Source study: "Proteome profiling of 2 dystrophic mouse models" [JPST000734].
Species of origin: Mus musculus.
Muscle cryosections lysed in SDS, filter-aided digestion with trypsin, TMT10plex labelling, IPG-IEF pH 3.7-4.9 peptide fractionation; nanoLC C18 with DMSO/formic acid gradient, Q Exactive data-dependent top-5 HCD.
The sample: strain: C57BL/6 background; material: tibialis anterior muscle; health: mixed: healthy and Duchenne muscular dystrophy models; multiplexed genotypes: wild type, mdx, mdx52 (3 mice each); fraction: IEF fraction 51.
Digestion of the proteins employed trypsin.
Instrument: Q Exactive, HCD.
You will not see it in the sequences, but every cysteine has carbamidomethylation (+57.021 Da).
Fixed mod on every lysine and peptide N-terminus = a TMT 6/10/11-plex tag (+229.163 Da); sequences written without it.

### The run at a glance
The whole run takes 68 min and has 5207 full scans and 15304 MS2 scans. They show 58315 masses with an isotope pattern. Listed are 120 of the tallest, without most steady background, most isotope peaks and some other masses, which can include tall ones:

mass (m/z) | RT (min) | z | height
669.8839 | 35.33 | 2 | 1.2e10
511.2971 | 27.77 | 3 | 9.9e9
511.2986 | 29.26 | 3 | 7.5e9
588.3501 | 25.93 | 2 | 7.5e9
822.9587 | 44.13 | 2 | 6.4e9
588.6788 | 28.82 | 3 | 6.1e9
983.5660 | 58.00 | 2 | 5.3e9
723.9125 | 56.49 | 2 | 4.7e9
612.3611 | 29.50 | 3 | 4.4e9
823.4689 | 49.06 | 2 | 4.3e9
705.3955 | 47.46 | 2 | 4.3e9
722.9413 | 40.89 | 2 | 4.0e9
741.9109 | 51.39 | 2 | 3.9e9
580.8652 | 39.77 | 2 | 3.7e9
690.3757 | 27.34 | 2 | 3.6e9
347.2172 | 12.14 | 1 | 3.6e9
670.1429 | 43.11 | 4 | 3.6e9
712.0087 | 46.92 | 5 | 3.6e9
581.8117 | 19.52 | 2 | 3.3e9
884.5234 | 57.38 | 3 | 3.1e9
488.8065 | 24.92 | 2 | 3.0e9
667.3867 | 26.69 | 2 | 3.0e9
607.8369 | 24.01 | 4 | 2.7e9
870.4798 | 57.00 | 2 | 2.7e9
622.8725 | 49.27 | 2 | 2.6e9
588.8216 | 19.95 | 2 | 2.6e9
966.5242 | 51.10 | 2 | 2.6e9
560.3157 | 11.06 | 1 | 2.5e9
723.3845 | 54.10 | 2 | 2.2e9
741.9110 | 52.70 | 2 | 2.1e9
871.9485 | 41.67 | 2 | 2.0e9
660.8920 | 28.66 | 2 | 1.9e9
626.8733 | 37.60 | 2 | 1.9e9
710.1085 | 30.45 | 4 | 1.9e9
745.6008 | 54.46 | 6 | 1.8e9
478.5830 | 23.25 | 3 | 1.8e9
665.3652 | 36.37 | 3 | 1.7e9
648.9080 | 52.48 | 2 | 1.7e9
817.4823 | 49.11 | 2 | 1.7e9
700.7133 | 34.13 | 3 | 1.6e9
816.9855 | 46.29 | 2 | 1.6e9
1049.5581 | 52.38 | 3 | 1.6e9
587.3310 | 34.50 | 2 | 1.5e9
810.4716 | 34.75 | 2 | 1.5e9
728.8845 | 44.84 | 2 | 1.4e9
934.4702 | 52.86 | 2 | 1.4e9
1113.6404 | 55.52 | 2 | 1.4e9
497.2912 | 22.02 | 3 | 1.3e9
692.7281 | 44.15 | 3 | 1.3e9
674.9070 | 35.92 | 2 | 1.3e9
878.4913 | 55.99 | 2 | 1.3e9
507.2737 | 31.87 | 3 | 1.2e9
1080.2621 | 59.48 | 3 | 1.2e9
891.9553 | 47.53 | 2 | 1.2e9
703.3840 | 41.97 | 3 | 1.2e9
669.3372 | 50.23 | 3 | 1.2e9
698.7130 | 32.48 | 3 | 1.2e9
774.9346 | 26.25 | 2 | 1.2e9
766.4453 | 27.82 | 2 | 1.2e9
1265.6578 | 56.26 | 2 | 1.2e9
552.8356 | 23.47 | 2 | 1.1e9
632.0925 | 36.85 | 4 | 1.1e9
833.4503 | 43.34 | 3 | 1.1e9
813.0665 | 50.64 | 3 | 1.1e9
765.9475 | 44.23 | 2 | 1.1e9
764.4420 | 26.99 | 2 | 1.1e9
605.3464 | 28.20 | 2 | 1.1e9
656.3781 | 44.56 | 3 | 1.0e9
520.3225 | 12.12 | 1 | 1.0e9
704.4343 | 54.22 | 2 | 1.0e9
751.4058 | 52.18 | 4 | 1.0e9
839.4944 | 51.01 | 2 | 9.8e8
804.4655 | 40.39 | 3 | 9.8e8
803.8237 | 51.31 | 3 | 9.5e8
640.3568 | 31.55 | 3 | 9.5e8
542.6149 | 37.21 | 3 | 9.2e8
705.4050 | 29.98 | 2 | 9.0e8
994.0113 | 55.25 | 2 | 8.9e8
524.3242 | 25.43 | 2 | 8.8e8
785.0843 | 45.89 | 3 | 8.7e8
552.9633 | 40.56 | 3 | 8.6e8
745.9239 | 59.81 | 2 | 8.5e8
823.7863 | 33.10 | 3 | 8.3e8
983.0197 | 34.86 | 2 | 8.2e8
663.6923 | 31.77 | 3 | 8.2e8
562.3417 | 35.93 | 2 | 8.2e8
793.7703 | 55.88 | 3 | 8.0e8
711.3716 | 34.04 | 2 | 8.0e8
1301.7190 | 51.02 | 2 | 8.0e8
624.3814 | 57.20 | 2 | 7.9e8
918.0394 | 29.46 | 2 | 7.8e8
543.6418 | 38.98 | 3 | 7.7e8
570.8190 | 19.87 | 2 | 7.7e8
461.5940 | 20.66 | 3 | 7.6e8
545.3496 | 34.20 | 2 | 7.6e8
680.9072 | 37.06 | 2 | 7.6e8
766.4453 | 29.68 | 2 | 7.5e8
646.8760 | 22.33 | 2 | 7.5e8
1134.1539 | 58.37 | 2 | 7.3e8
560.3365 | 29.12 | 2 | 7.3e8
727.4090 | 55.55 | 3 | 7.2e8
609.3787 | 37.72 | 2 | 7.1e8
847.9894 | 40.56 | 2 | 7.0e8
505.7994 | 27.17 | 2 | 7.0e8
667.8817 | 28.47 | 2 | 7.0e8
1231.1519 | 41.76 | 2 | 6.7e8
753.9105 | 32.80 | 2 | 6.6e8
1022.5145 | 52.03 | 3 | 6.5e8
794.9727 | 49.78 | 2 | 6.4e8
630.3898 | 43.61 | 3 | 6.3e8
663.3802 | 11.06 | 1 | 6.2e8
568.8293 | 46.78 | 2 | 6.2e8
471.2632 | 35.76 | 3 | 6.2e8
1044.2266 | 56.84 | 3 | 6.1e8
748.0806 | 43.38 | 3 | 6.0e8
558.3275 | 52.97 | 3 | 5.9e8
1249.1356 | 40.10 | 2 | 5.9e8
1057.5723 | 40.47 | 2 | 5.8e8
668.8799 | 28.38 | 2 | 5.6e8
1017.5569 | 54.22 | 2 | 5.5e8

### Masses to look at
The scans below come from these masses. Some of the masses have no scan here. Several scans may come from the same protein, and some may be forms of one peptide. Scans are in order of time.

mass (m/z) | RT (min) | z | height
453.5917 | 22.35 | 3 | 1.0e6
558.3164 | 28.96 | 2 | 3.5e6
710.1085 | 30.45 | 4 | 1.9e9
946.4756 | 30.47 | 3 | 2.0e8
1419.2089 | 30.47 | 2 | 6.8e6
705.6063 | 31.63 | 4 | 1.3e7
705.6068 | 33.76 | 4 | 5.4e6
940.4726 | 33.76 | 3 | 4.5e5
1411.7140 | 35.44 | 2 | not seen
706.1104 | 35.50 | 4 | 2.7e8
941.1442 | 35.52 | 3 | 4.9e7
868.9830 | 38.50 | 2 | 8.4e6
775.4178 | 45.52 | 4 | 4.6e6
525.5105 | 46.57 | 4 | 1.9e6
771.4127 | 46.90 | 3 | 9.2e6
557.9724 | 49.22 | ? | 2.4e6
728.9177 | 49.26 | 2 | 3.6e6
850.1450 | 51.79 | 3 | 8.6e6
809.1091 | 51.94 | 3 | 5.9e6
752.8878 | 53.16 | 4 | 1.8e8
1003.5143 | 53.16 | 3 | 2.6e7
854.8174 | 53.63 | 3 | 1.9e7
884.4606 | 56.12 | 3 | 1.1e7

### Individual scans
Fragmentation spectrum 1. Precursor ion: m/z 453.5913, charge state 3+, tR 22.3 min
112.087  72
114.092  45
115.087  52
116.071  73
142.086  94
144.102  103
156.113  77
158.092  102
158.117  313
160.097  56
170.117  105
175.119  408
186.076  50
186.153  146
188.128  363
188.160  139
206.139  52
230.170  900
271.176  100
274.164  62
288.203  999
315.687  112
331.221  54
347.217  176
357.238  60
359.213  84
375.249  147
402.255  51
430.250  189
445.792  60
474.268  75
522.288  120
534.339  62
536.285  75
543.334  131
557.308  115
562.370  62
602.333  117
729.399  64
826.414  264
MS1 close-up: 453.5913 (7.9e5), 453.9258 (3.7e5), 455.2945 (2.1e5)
Likeliest peptide: EALADRGELR, 99%
Protein: Aftiphilin (Aftph, Q80WT5)
Annotated peaks:
112.087  72 imm R-NH3
114.092  45 none
115.087  52 none
116.071  73 none
142.086  94 none
144.102  103 none
156.113  77 none
158.092  102 y1-NH3
158.117  313 none
160.097  56 none
170.117  105 none
175.119  408 y1
186.076  50 none
186.153  146 none
188.128  363 none
188.160  139 none
206.139  52 none
230.170  900 whole tag
271.176  100 y2-NH3
274.164  62 none
288.203  999 y2
315.687  112 y5++
331.221  54 a1
347.217  176 none
357.238  60 none
359.213  84 b1
375.249  147 none
402.255  51 a2
430.250  189 b2
445.792  60 none
474.268  75 y4
522.288  120 none
534.339  62 none
536.285  75 b8++
543.334  131 b3
557.308  115 none
562.370  62 none
602.333  117 none
729.399  64 b5
826.414  264 none

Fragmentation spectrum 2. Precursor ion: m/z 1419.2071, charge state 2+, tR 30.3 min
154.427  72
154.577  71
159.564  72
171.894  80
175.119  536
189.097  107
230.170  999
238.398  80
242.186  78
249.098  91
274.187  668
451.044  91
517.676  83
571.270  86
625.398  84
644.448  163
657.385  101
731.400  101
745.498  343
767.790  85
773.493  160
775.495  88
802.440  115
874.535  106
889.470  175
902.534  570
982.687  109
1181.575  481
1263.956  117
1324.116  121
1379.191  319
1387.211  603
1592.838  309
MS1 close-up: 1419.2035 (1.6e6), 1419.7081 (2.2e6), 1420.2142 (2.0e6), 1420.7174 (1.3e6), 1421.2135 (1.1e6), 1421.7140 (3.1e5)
Likeliest peptide: GKEEM(ox)LNQHDYESASLQEVR, 90%
Protein: Alpha-actinin-3 (Actn3, O88990)
Annotated peaks:
154.427  72 none
154.577  71 none
159.564  72 none
171.894  80 none
175.119  536 y1
189.097  107 none
230.170  999 whole tag
238.398  80 none
242.186  78 none
249.098  91 none
274.187  668 y2
451.044  91 none
517.676  83 none
571.270  86 none
625.398  84 none
644.448  163 b2
657.385  101 none
731.400  101 y6
745.498  343 a3
767.790  85 none
773.493  160 b3
775.495  88 none
802.440  115 y7
874.535  106 a4
889.470  175 y8
902.534  570 b4
982.687  109 none
1181.575  481 y10
1263.956  117 none
1324.116  121 none
1379.191  319 none
1387.211  603 parent-CH4SO++
1592.838  309 b10-CH4SO

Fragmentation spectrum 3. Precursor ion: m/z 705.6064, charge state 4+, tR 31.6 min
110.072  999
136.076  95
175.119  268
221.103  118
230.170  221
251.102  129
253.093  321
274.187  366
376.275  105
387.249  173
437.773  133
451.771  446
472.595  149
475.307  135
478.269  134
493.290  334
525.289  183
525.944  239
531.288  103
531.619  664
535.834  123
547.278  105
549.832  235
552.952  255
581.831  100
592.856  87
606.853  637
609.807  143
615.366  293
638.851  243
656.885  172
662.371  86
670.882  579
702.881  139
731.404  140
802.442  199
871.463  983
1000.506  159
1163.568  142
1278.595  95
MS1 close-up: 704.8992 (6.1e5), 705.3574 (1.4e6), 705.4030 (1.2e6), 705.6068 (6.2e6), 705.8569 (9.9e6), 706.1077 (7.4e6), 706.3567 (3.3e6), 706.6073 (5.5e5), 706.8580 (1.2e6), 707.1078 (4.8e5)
Against scan 2, this peptide measures about 18.00 Da lighter. The peaks in common include scan 2's y1, y2, y6 and y7. Shifted by that mass: that scan's y8 to 871.463, y10 to 1163.568.
Likeliest peptide: GKEEM(ox)LNQHDYES(-h2o)ASLQEVR, 90%
Protein: Alpha-actinin-3 (Actn3, O88990)
Annotated peaks:
110.072  999 imm H
136.076  95 imm Y
175.119  268 y1
221.103  118 none
230.170  221 whole tag
251.102  129 none
253.093  321 int(HD)
274.187  366 y2
376.275  105 none
387.249  173 b3++
437.773  133 none
451.771  446 b4++
472.595  149 none
475.307  135 none
478.269  134 none
493.290  334 none
525.289  183 b5++
525.944  239 none
531.288  103 y4
531.619  664 none
535.834  123 none
547.278  105 none
549.832  235 none
552.952  255 b10+++
581.831  100 b6++
592.856  87 none
606.853  637 none
609.807  143 none
615.366  293 none
638.851  243 b7++
656.885  172 none
662.371  86 none
670.882  579 none
702.881  139 b8++
731.404  140 y6
802.442  199 y7
871.463  983 y8
1000.506  159 y9
1163.568  142 y10
1278.595  95 y11

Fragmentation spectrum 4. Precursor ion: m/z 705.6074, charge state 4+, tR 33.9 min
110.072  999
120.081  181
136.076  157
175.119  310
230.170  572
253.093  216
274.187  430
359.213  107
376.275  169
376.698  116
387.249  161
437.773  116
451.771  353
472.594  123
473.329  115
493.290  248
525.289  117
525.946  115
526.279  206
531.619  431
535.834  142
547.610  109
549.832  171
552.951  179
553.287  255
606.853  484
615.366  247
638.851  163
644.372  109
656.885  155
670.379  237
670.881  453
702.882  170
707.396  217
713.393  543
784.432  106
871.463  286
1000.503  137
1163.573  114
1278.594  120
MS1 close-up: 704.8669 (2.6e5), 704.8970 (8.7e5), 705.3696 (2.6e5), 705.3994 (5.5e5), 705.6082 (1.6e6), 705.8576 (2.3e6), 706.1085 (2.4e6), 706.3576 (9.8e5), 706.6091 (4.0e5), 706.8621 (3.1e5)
Same precursor as scan 3, but 2 min later. A modification may sit on another residue here, which would move the fragments between the two sites. Recurring here: scan 3's b8++, b10+++, y1, y2, y8, y9, y10 and y11.
Likeliest peptide: GKEEM(ox)LNQHDYESAS(-h2o)LQEVR, 85% / none of these, 15%
Protein: Alpha-actinin-3 (Actn3, O88990)
Annotated peaks:
110.072  999 imm H
120.081  181 none
136.076  157 imm Y
175.119  310 y1
230.170  572 whole tag
253.093  216 int(HD)
274.187  430 y2
359.213  107 none
376.275  169 none
376.698  116 none
387.249  161 b3++
437.773  116 none
451.771  353 b4++
472.594  123 none
473.329  115 none
493.290  248 none
525.289  117 b5++
525.946  115 none
526.279  206 none
531.619  431 none
535.834  142 none
547.610  109 none
549.832  171 none
552.951  179 b10+++
553.287  255 b10+++ isotope
606.853  484 none
615.366  247 none
638.851  163 b7++
644.372  109 y5
656.885  155 none
670.379  237 none
670.881  453 none
702.882  170 b8++
707.396  217 none
713.393  543 y6
784.432  106 y7
871.463  286 y8
1000.503  137 y9
1163.573  114 y10
1278.594  120 y11

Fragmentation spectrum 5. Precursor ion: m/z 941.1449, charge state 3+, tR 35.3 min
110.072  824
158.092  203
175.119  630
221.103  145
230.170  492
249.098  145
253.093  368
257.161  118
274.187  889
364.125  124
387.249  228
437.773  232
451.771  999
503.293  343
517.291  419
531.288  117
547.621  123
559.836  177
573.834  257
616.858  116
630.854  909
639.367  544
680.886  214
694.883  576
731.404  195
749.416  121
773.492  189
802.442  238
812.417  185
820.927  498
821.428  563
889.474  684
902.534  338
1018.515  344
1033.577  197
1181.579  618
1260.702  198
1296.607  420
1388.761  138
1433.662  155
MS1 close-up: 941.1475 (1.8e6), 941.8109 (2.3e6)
Compared with scan 2, the neutral mass is about 15.99 Da lighter. The peaks in common include that scan's b3, b4, y1, y2, y6, y7, y8 and y10.
Likeliest peptide: GKEEMLNQHDYESASLQEVR, 99%
Protein: Alpha-actinin-3 (Actn3, O88990)
Annotated peaks:
110.072  824 imm H
158.092  203 y1-NH3
175.119  630 y1
221.103  145 none
230.170  492 whole tag
249.098  145 none
253.093  368 int(HD)
257.161  118 y2-NH3
274.187  889 y2
364.125  124 none
387.249  228 b3++
437.773  232 none
451.771  999 b4++
503.293  343 none
517.291  419 b5++
531.288  117 y4
547.621  123 none
559.836  177 none
573.834  257 b6++
616.858  116 none
630.854  909 b7++
639.367  544 none
680.886  214 none
694.883  576 b8++
731.404  195 y6
749.416  121 none
773.492  189 b3
802.442  238 y7
812.417  185 b10-NH3++
820.927  498 b10++
821.428  563 b10++ isotope
889.474  684 y8
902.534  338 b4
1018.515  344 y9
1033.577  197 b5
1181.579  618 y10
1260.702  198 b7
1296.607  420 y11
1388.761  138 b8
1433.662  155 y12

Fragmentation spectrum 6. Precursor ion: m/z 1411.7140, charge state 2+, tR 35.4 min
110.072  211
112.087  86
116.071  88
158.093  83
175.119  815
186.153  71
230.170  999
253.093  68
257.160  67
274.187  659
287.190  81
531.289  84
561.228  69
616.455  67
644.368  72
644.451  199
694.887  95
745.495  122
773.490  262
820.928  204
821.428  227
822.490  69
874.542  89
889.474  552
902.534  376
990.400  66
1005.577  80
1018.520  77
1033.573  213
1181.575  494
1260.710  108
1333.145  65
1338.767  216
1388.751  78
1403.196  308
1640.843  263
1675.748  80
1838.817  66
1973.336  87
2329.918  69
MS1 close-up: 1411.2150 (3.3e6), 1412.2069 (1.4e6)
Likeliest peptide: GKEEMLNQHDYESASLQEVR with an M+1 precursor, 99%
Protein: Alpha-actinin-3 (Actn3, O88990)
Annotated peaks:
110.072  211 imm H
112.087  86 imm R-NH3
116.071  88 none
158.093  83 y1-NH3
175.119  815 y1
186.153  71 none
230.170  999 whole tag
253.093  68 int(HD)
257.160  67 y2-NH3
274.187  659 y2
287.190  81 b1
531.289  84 y4
561.228  69 none
616.455  67 a2
644.368  72 y5
644.451  199 b2
694.887  95 none
745.495  122 a3
773.490  262 b3
820.928  204 b10++
821.428  227 b10++ isotope
822.490  69 none
874.542  89 a4
889.474  552 y8
902.534  376 b4
990.400  66 none
1005.577  80 a5
1018.520  77 y9
1033.573  213 b5
1181.575  494 y10
1260.710  108 b7
1333.145  65 none
1338.767  216 none
1388.751  78 b8
1403.196  308 none
1640.843  263 b10
1675.748  80 y14
1838.817  66 none
1973.336  87 none
2329.918  69 none

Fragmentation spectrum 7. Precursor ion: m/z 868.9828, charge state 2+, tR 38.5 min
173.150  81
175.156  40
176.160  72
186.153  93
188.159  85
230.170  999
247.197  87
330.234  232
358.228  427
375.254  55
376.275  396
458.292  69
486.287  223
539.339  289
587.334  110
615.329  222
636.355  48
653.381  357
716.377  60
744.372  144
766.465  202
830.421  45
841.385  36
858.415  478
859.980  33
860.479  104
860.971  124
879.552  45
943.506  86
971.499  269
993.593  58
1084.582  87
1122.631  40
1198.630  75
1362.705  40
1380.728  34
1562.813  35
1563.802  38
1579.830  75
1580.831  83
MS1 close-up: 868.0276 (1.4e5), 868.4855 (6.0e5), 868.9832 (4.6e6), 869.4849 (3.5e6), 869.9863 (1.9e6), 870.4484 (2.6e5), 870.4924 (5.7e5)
Likeliest peptide: QQEQ(deam)NIINYK, 99%
Protein: Alpha-actinin-3 (Actn3, O88990)
Annotated peaks:
173.150  81 none
175.156  40 none
176.160  72 none
186.153  93 none
188.159  85 none
230.170  999 whole tag
247.197  87 none
330.234  232 a1
358.228  427 b1
375.254  55 none
376.275  396 y1
458.292  69 a2
486.287  223 b2
539.339  289 y2
587.334  110 a3
615.329  222 b3
636.355  48 y3-NH3
653.381  357 y3
716.377  60 a4
744.372  144 b4
766.465  202 y4
830.421  45 a5
841.385  36 b5-NH3
858.415  478 b5
859.980  33 parent-H2O++
860.479  104 none
860.971  124 none
879.552  45 y5
943.506  86 a6
971.499  269 b6
993.593  58 y6
1084.582  87 b7
1122.631  40 y7
1198.630  75 b8
1362.705  40 y9-NH3
1380.728  34 none
1562.813  35 none
1563.802  38 none
1579.830  75 none
1580.831  83 none

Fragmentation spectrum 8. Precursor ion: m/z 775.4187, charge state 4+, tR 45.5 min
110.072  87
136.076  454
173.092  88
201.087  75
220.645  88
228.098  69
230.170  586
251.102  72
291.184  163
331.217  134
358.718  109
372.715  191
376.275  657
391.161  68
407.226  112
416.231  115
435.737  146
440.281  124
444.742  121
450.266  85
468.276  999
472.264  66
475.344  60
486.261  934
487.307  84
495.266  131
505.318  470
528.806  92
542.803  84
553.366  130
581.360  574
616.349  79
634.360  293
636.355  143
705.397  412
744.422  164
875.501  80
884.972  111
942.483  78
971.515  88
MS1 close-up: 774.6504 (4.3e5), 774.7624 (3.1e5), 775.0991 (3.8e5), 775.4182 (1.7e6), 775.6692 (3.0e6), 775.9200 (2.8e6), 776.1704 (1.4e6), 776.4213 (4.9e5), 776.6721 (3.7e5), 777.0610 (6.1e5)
Likeliest peptide: THIYSGTLLDYKDEEGIAEEK, 99%
Protein: Tyrosine-protein kinase JAK1 (Jak1, P52332)
Annotated peaks:
110.072  87 imm H
136.076  454 imm Y
173.092  88 int(AE-CO)
201.087  75 int(AE)
220.645  88 none
228.098  69 none
230.170  586 whole tag
251.102  72 int(YS)
291.184  163 b3++
331.217  134 b1
358.718  109 none
372.715  191 b4++
376.275  657 y1
391.161  68 none
407.226  112 b5-H2O++
416.231  115 b5++
435.737  146 b6-H2O++
440.281  124 a2
444.742  121 b6++
450.266  85 b2-H2O
468.276  999 b2
472.264  66 none
475.344  60 none
486.261  934 b7-H2O++
487.307  84 y2-H2O
495.266  131 b7++
505.318  470 y2
528.806  92 none
542.803  84 b8-H2O++
553.366  130 a3
581.360  574 b3
616.349  79 y3-H2O
634.360  293 y3
636.355  143 int(DYK)
705.397  412 y4
744.422  164 b4
875.501  80 y6
884.972  111 y11++
942.483  78 y12++
971.515  88 b7-H2O

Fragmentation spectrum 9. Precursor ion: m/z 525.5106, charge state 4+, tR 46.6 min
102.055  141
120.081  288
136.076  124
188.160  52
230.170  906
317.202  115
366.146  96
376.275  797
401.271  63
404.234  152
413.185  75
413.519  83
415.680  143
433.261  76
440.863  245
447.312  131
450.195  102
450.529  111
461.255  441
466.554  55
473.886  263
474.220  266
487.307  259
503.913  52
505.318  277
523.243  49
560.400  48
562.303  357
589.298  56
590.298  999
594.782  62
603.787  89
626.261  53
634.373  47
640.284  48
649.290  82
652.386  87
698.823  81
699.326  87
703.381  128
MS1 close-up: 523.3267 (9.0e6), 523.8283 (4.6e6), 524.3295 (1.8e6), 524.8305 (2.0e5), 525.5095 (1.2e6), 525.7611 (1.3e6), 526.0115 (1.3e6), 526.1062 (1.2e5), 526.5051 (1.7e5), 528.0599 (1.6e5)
Likeliest peptide: no reliable match

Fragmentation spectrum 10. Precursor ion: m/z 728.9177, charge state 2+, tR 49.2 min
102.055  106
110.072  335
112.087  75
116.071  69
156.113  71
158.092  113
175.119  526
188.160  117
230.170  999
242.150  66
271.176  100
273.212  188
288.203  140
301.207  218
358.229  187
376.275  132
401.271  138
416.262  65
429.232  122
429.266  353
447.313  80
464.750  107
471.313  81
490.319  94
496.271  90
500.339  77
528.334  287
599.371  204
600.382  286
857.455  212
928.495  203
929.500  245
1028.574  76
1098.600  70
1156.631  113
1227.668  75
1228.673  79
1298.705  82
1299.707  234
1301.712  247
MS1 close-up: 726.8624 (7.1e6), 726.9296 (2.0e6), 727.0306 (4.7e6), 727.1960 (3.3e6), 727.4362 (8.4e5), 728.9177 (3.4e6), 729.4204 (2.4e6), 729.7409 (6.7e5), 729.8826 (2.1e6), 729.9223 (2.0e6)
Likeliest peptide: AGAVAEEALGAIR, 99%
Protein: Phosphatidylcholine translocator ABCB4 (Abcb4, P21440)
Annotated peaks:
102.055  106 imm E
110.072  335 none
112.087  75 imm R-NH3
116.071  69 none
156.113  71 none
158.092  113 y1-NH3
175.119  526 y1
188.160  117 none
230.170  999 whole tag
242.150  66 int(AVA)
271.176  100 y2-NH3
273.212  188 a1
288.203  140 y2
301.207  218 b1
358.229  187 b2
376.275  132 none
401.271  138 a3
416.262  65 y4
429.232  122 none
429.266  353 b3
447.313  80 none
464.750  107 none
471.313  81 none
490.319  94 none
496.271  90 none
500.339  77 a4
528.334  287 b4
599.371  204 b5
600.382  286 y6
857.455  212 b7
928.495  203 b8
929.500  245 y9
1028.574  76 y10
1098.600  70 b10
1156.631  113 y12
1227.668  75 none
1228.673  79 none
1298.705  82 none
1299.707  234 none
1301.712  247 none

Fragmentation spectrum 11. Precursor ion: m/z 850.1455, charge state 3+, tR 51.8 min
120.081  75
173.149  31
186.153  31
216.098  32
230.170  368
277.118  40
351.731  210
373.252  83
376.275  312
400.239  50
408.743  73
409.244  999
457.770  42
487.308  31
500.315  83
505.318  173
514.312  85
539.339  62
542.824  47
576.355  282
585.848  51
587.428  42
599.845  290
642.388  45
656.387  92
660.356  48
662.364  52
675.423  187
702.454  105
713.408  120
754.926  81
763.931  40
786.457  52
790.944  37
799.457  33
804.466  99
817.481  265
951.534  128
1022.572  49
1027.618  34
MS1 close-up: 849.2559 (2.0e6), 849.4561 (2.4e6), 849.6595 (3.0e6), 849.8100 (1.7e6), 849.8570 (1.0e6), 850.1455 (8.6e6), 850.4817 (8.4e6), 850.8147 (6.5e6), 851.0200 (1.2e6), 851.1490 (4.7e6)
Likeliest peptide: KDDPIGNLNTAFEVAEK, 99%
Protein: Alpha-actinin-3 (Actn3, O88990)
Annotated peaks:
120.081  75 imm F
173.149  31 none
186.153  31 none
216.098  32 int(NT)
230.170  368 whole tag
277.118  40 int(FE)
351.731  210 b2++
373.252  83 none
376.275  312 y1
400.239  50 b3-H2O++
408.743  73 none
409.244  999 b3++
457.770  42 b4++
487.308  31 y2-H2O
500.315  83 none
505.318  173 y2
514.312  85 b5++
539.339  62 none
542.824  47 b6++
576.355  282 y3
585.848  51 none
587.428  42 b1
599.845  290 b7++
642.388  45 none
656.387  92 b8++
660.356  48 none
662.364  52 none
675.423  187 y4
702.454  105 b2
713.408  120 b9++
754.926  81 b10-H2O++
763.931  40 b10++
786.457  52 y5-H2O
790.944  37 b11-NH3++
799.457  33 b11++
804.466  99 y5
817.481  265 b3
951.534  128 y6
1022.572  49 y7
1027.618  34 b5

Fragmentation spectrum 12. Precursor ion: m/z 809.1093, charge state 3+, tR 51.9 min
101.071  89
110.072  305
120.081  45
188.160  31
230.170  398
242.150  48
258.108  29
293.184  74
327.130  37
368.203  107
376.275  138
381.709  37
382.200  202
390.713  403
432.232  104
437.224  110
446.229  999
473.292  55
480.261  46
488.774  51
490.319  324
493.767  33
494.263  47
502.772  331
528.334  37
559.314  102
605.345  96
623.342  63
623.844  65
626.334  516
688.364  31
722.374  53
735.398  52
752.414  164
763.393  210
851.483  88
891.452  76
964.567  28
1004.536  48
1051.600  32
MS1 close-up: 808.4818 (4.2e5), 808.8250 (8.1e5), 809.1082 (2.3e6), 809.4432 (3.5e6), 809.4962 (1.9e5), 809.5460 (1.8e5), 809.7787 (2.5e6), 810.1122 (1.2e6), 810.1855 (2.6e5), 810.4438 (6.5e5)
Likeliest peptide: LEGD(-h2o)HQLLQESLVFDNK, 75% / LE(-h2o)GDHQLLQESLVFDNK, 15%
Protein: Alpha-actinin-3 (Actn3, O88990)
Annotated peaks, assuming the first:
101.071  89 imm Q
110.072  305 imm H
120.081  45 imm F
188.160  31 none
230.170  398 whole tag
242.150  48 int(QL)
258.108  29 int(QE)
293.184  74 none
327.130  37 none
368.203  107 none
376.275  138 y1
381.709  37 none
382.200  202 b5++
390.713  403 none
432.232  104 none
437.224  110 b6-H2O++
446.229  999 b6++
473.292  55 y2-NH3
480.261  46 none
488.774  51 none
490.319  324 y2
493.767  33 b7-H2O++
494.263  47 b7-NH3++
502.772  331 b7++
528.334  37 none
559.314  102 b8++
605.345  96 y3
623.342  63 b9++
623.844  65 b9++ isotope
626.334  516 b4
688.364  31 none
722.374  53 b11-H2O++
735.398  52 a5
752.414  164 y4
763.393  210 b5
851.483  88 y5
891.452  76 b6
964.567  28 y6
1004.536  48 b7
1051.600  32 y7

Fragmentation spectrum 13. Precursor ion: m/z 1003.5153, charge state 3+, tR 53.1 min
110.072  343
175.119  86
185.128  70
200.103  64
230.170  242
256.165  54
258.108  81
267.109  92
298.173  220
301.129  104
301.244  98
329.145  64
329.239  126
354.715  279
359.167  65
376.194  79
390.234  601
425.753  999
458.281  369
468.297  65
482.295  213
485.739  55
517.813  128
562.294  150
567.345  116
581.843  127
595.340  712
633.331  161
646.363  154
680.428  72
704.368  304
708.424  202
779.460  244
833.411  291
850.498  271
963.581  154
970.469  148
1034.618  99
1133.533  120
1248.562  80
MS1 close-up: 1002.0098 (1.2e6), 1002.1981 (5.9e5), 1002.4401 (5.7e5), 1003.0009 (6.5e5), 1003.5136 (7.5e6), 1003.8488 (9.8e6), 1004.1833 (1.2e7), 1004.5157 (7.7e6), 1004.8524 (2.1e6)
Likeliest peptide: VEHIAALAQELNELDYHEAASVNSR, 99%
Protein: Alpha-actinin-3 (Actn3, O88990)
Annotated peaks:
110.072  343 imm H
175.119  86 y1
185.128  70 int(IA)
200.103  64 int(AQ)
230.170  242 whole tag
256.165  54 int(IAA)
258.108  81 int(QE)
267.109  92 int(EH)
298.173  220 b3++
301.129  104 int(YH)
301.244  98 a1
329.145  64 int(AQE)
329.239  126 b1
354.715  279 b4++
359.167  65 y3-NH3
376.194  79 y3
390.234  601 b5++
425.753  999 b6++
458.281  369 b2
468.297  65 none
482.295  213 b7++
485.739  55 y9++
517.813  128 b8++
562.294  150 y5
567.345  116 a3
581.843  127 b9++
595.340  712 b3
633.331  161 y6
646.363  154 b10++
680.428  72 a4
704.368  304 y7
708.424  202 b4
779.460  244 b5
833.411  291 y8
850.498  271 b6
963.581  154 b7
970.469  148 y9
1034.618  99 b8
1133.533  120 y10
1248.562  80 y11

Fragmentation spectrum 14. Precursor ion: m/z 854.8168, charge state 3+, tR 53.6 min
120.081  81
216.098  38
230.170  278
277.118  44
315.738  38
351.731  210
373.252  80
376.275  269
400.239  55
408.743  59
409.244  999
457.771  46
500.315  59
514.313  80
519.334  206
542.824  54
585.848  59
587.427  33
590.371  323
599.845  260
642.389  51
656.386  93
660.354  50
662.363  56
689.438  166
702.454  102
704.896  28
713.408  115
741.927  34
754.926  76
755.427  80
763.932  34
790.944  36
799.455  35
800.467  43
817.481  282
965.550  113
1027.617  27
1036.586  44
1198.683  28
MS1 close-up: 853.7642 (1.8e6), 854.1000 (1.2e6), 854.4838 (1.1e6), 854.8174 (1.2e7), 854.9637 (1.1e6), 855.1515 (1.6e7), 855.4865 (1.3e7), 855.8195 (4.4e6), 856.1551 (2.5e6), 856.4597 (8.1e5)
Relative to scan 11, this peptide measures about 14.01 Da heavier. Shared peaks include that scan's b5++, b6++, b7++, b8++, b9++, b10++, b11++ and y1. Shifted by that mass: that scan's y2 to 519.334, y3 to 590.371, y4 to 689.438, y6 to 965.550, y7 to 1036.586.
Likeliest peptide: KDDPIGNLNTAFEVAE(me)K, 90%
Protein: Alpha-actinin-3 (Actn3, O88990)
Annotated peaks:
120.081  81 imm F
216.098  38 int(NT)
230.170  278 whole tag
277.118  44 int(FE)
315.738  38 none
351.731  210 b2++
373.252  80 none
376.275  269 y1
400.239  55 b3-H2O++
408.743  59 none
409.244  999 b3++
457.771  46 b4++
500.315  59 none
514.313  80 b5++
519.334  206 y2
542.824  54 b6++
585.848  59 none
587.427  33 b1
590.371  323 y3
599.845  260 b7++
642.389  51 none
656.386  93 b8++
660.354  50 none
662.363  56 none
689.438  166 y4
702.454  102 b2
704.896  28 b9-NH3++
713.408  115 b9++
741.927  34 none
754.926  76 b10-H2O++
755.427  80 b10-H2O++ isotope
763.932  34 b10++
790.944  36 b11-NH3++
799.455  35 b11++
800.467  43 none
817.481  282 b3
965.550  113 y6
1027.617  27 b5
1036.586  44 y7
1198.683  28 b7

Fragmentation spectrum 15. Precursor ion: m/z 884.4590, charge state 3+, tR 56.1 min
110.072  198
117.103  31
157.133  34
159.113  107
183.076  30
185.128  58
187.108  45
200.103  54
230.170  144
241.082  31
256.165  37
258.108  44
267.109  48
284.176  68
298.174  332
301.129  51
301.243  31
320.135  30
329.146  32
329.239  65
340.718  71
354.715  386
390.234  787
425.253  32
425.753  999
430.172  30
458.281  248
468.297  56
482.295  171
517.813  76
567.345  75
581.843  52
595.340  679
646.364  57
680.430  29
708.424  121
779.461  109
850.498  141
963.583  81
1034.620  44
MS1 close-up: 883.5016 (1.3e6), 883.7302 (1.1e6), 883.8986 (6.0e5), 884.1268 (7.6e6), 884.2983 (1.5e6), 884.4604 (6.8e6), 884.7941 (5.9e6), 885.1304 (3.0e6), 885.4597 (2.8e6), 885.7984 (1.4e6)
Compared with scan 13, this peptide measures about 357.17 Da lighter. The peaks in common include scan 13's b6, b6++, b7, b7++, b8, b8++, b9++ and b10++.
Likeliest peptide: VEHIAALAQELNELDYHEAASV, 90%
Protein: Alpha-actinin-3 (Actn3, O88990)
Annotated peaks:
110.072  198 imm H
117.103  31 none
157.133  34 int(IA-CO)
159.113  107 none
183.076  30 none
185.128  58 int(IA)
187.108  45 y2-H2O
200.103  54 int(AQ)
230.170  144 whole tag
241.082  31 none
256.165  37 int(IAA)
258.108  44 int(QE)
267.109  48 int(EH)
284.176  68 none
298.174  332 b3++
301.129  51 int(YH)
301.243  31 a1
320.135  30 none
329.146  32 int(AQE)
329.239  65 b1
340.718  71 none
354.715  386 b4++
390.234  787 b5++
425.253  32 none
425.753  999 b6++
430.172  30 int(YHE)
458.281  248 b2
468.297  56 none
482.295  171 b7++
517.813  76 b8++
567.345  75 a3
581.843  52 b9++
595.340  679 b3
646.364  57 b10++
680.430  29 a4
708.424  121 b4
779.461  109 b5
850.498  141 b6
963.583  81 b7
1034.620  44 b8

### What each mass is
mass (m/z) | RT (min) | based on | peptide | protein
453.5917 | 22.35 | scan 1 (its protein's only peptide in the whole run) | EALADRGELR | Aftph (rests on one peptide)
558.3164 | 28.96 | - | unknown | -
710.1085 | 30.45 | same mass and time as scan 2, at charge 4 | GKEEM(ox)LNQHDYESASLQEVR | Actn3
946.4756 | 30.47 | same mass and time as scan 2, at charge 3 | GKEEM(ox)LNQHDYESASLQEVR | Actn3
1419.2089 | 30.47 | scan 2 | GKEEM(ox)LNQHDYESASLQEVR | Actn3
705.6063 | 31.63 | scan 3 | GKEEM(ox)LNQHDYES(-h2o)ASLQEVR | Actn3
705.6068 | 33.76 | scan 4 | GKEEM(ox)LNQHDYESAS(-h2o)LQEVR | Actn3
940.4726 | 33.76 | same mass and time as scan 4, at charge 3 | GKEEM(ox)LNQHDYESAS(-h2o)LQEVR | Actn3
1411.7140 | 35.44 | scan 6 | GKEEMLNQHDYESASLQEVR with an M+1 precursor | Actn3
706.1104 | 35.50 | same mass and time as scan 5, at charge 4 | GKEEMLNQHDYESASLQEVR | Actn3
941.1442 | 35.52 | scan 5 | GKEEMLNQHDYESASLQEVR | Actn3
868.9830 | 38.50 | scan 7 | QQEQ(deam)NIINYK | Actn3
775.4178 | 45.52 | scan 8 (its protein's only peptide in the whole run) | THIYSGTLLDYKDEEGIAEEK | Jak1 (rests on one peptide)
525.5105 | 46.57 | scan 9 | unknown | -
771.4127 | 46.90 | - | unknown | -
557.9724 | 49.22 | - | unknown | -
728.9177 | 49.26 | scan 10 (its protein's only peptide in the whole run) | AGAVAEEALGAIR | Abcb4 (rests on one peptide)
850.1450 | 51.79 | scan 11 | KDDPIGNLNTAFEVAEK | Actn3
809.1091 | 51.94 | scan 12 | LEGD(-h2o)HQLLQESLVFDNK (site uncertain) | Actn3
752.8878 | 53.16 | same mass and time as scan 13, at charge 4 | VEHIAALAQELNELDYHEAASVNSR | Actn3
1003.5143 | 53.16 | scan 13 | VEHIAALAQELNELDYHEAASVNSR | Actn3
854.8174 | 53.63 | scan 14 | KDDPIGNLNTAFEVAE(me)K | Actn3
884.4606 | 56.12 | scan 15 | VEHIAALAQELNELDYHEAASV | Actn3

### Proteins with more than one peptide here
- Scans 2, 3, 4, 5, 6, 7, 11, 12, 13, 14 and 15: 6 peptides of Alpha-actinin-3 (Actn3, O88990). These scans cover residues 211-227, 425-444, 464-488, 686-695 and 701-717 of its 900 residues.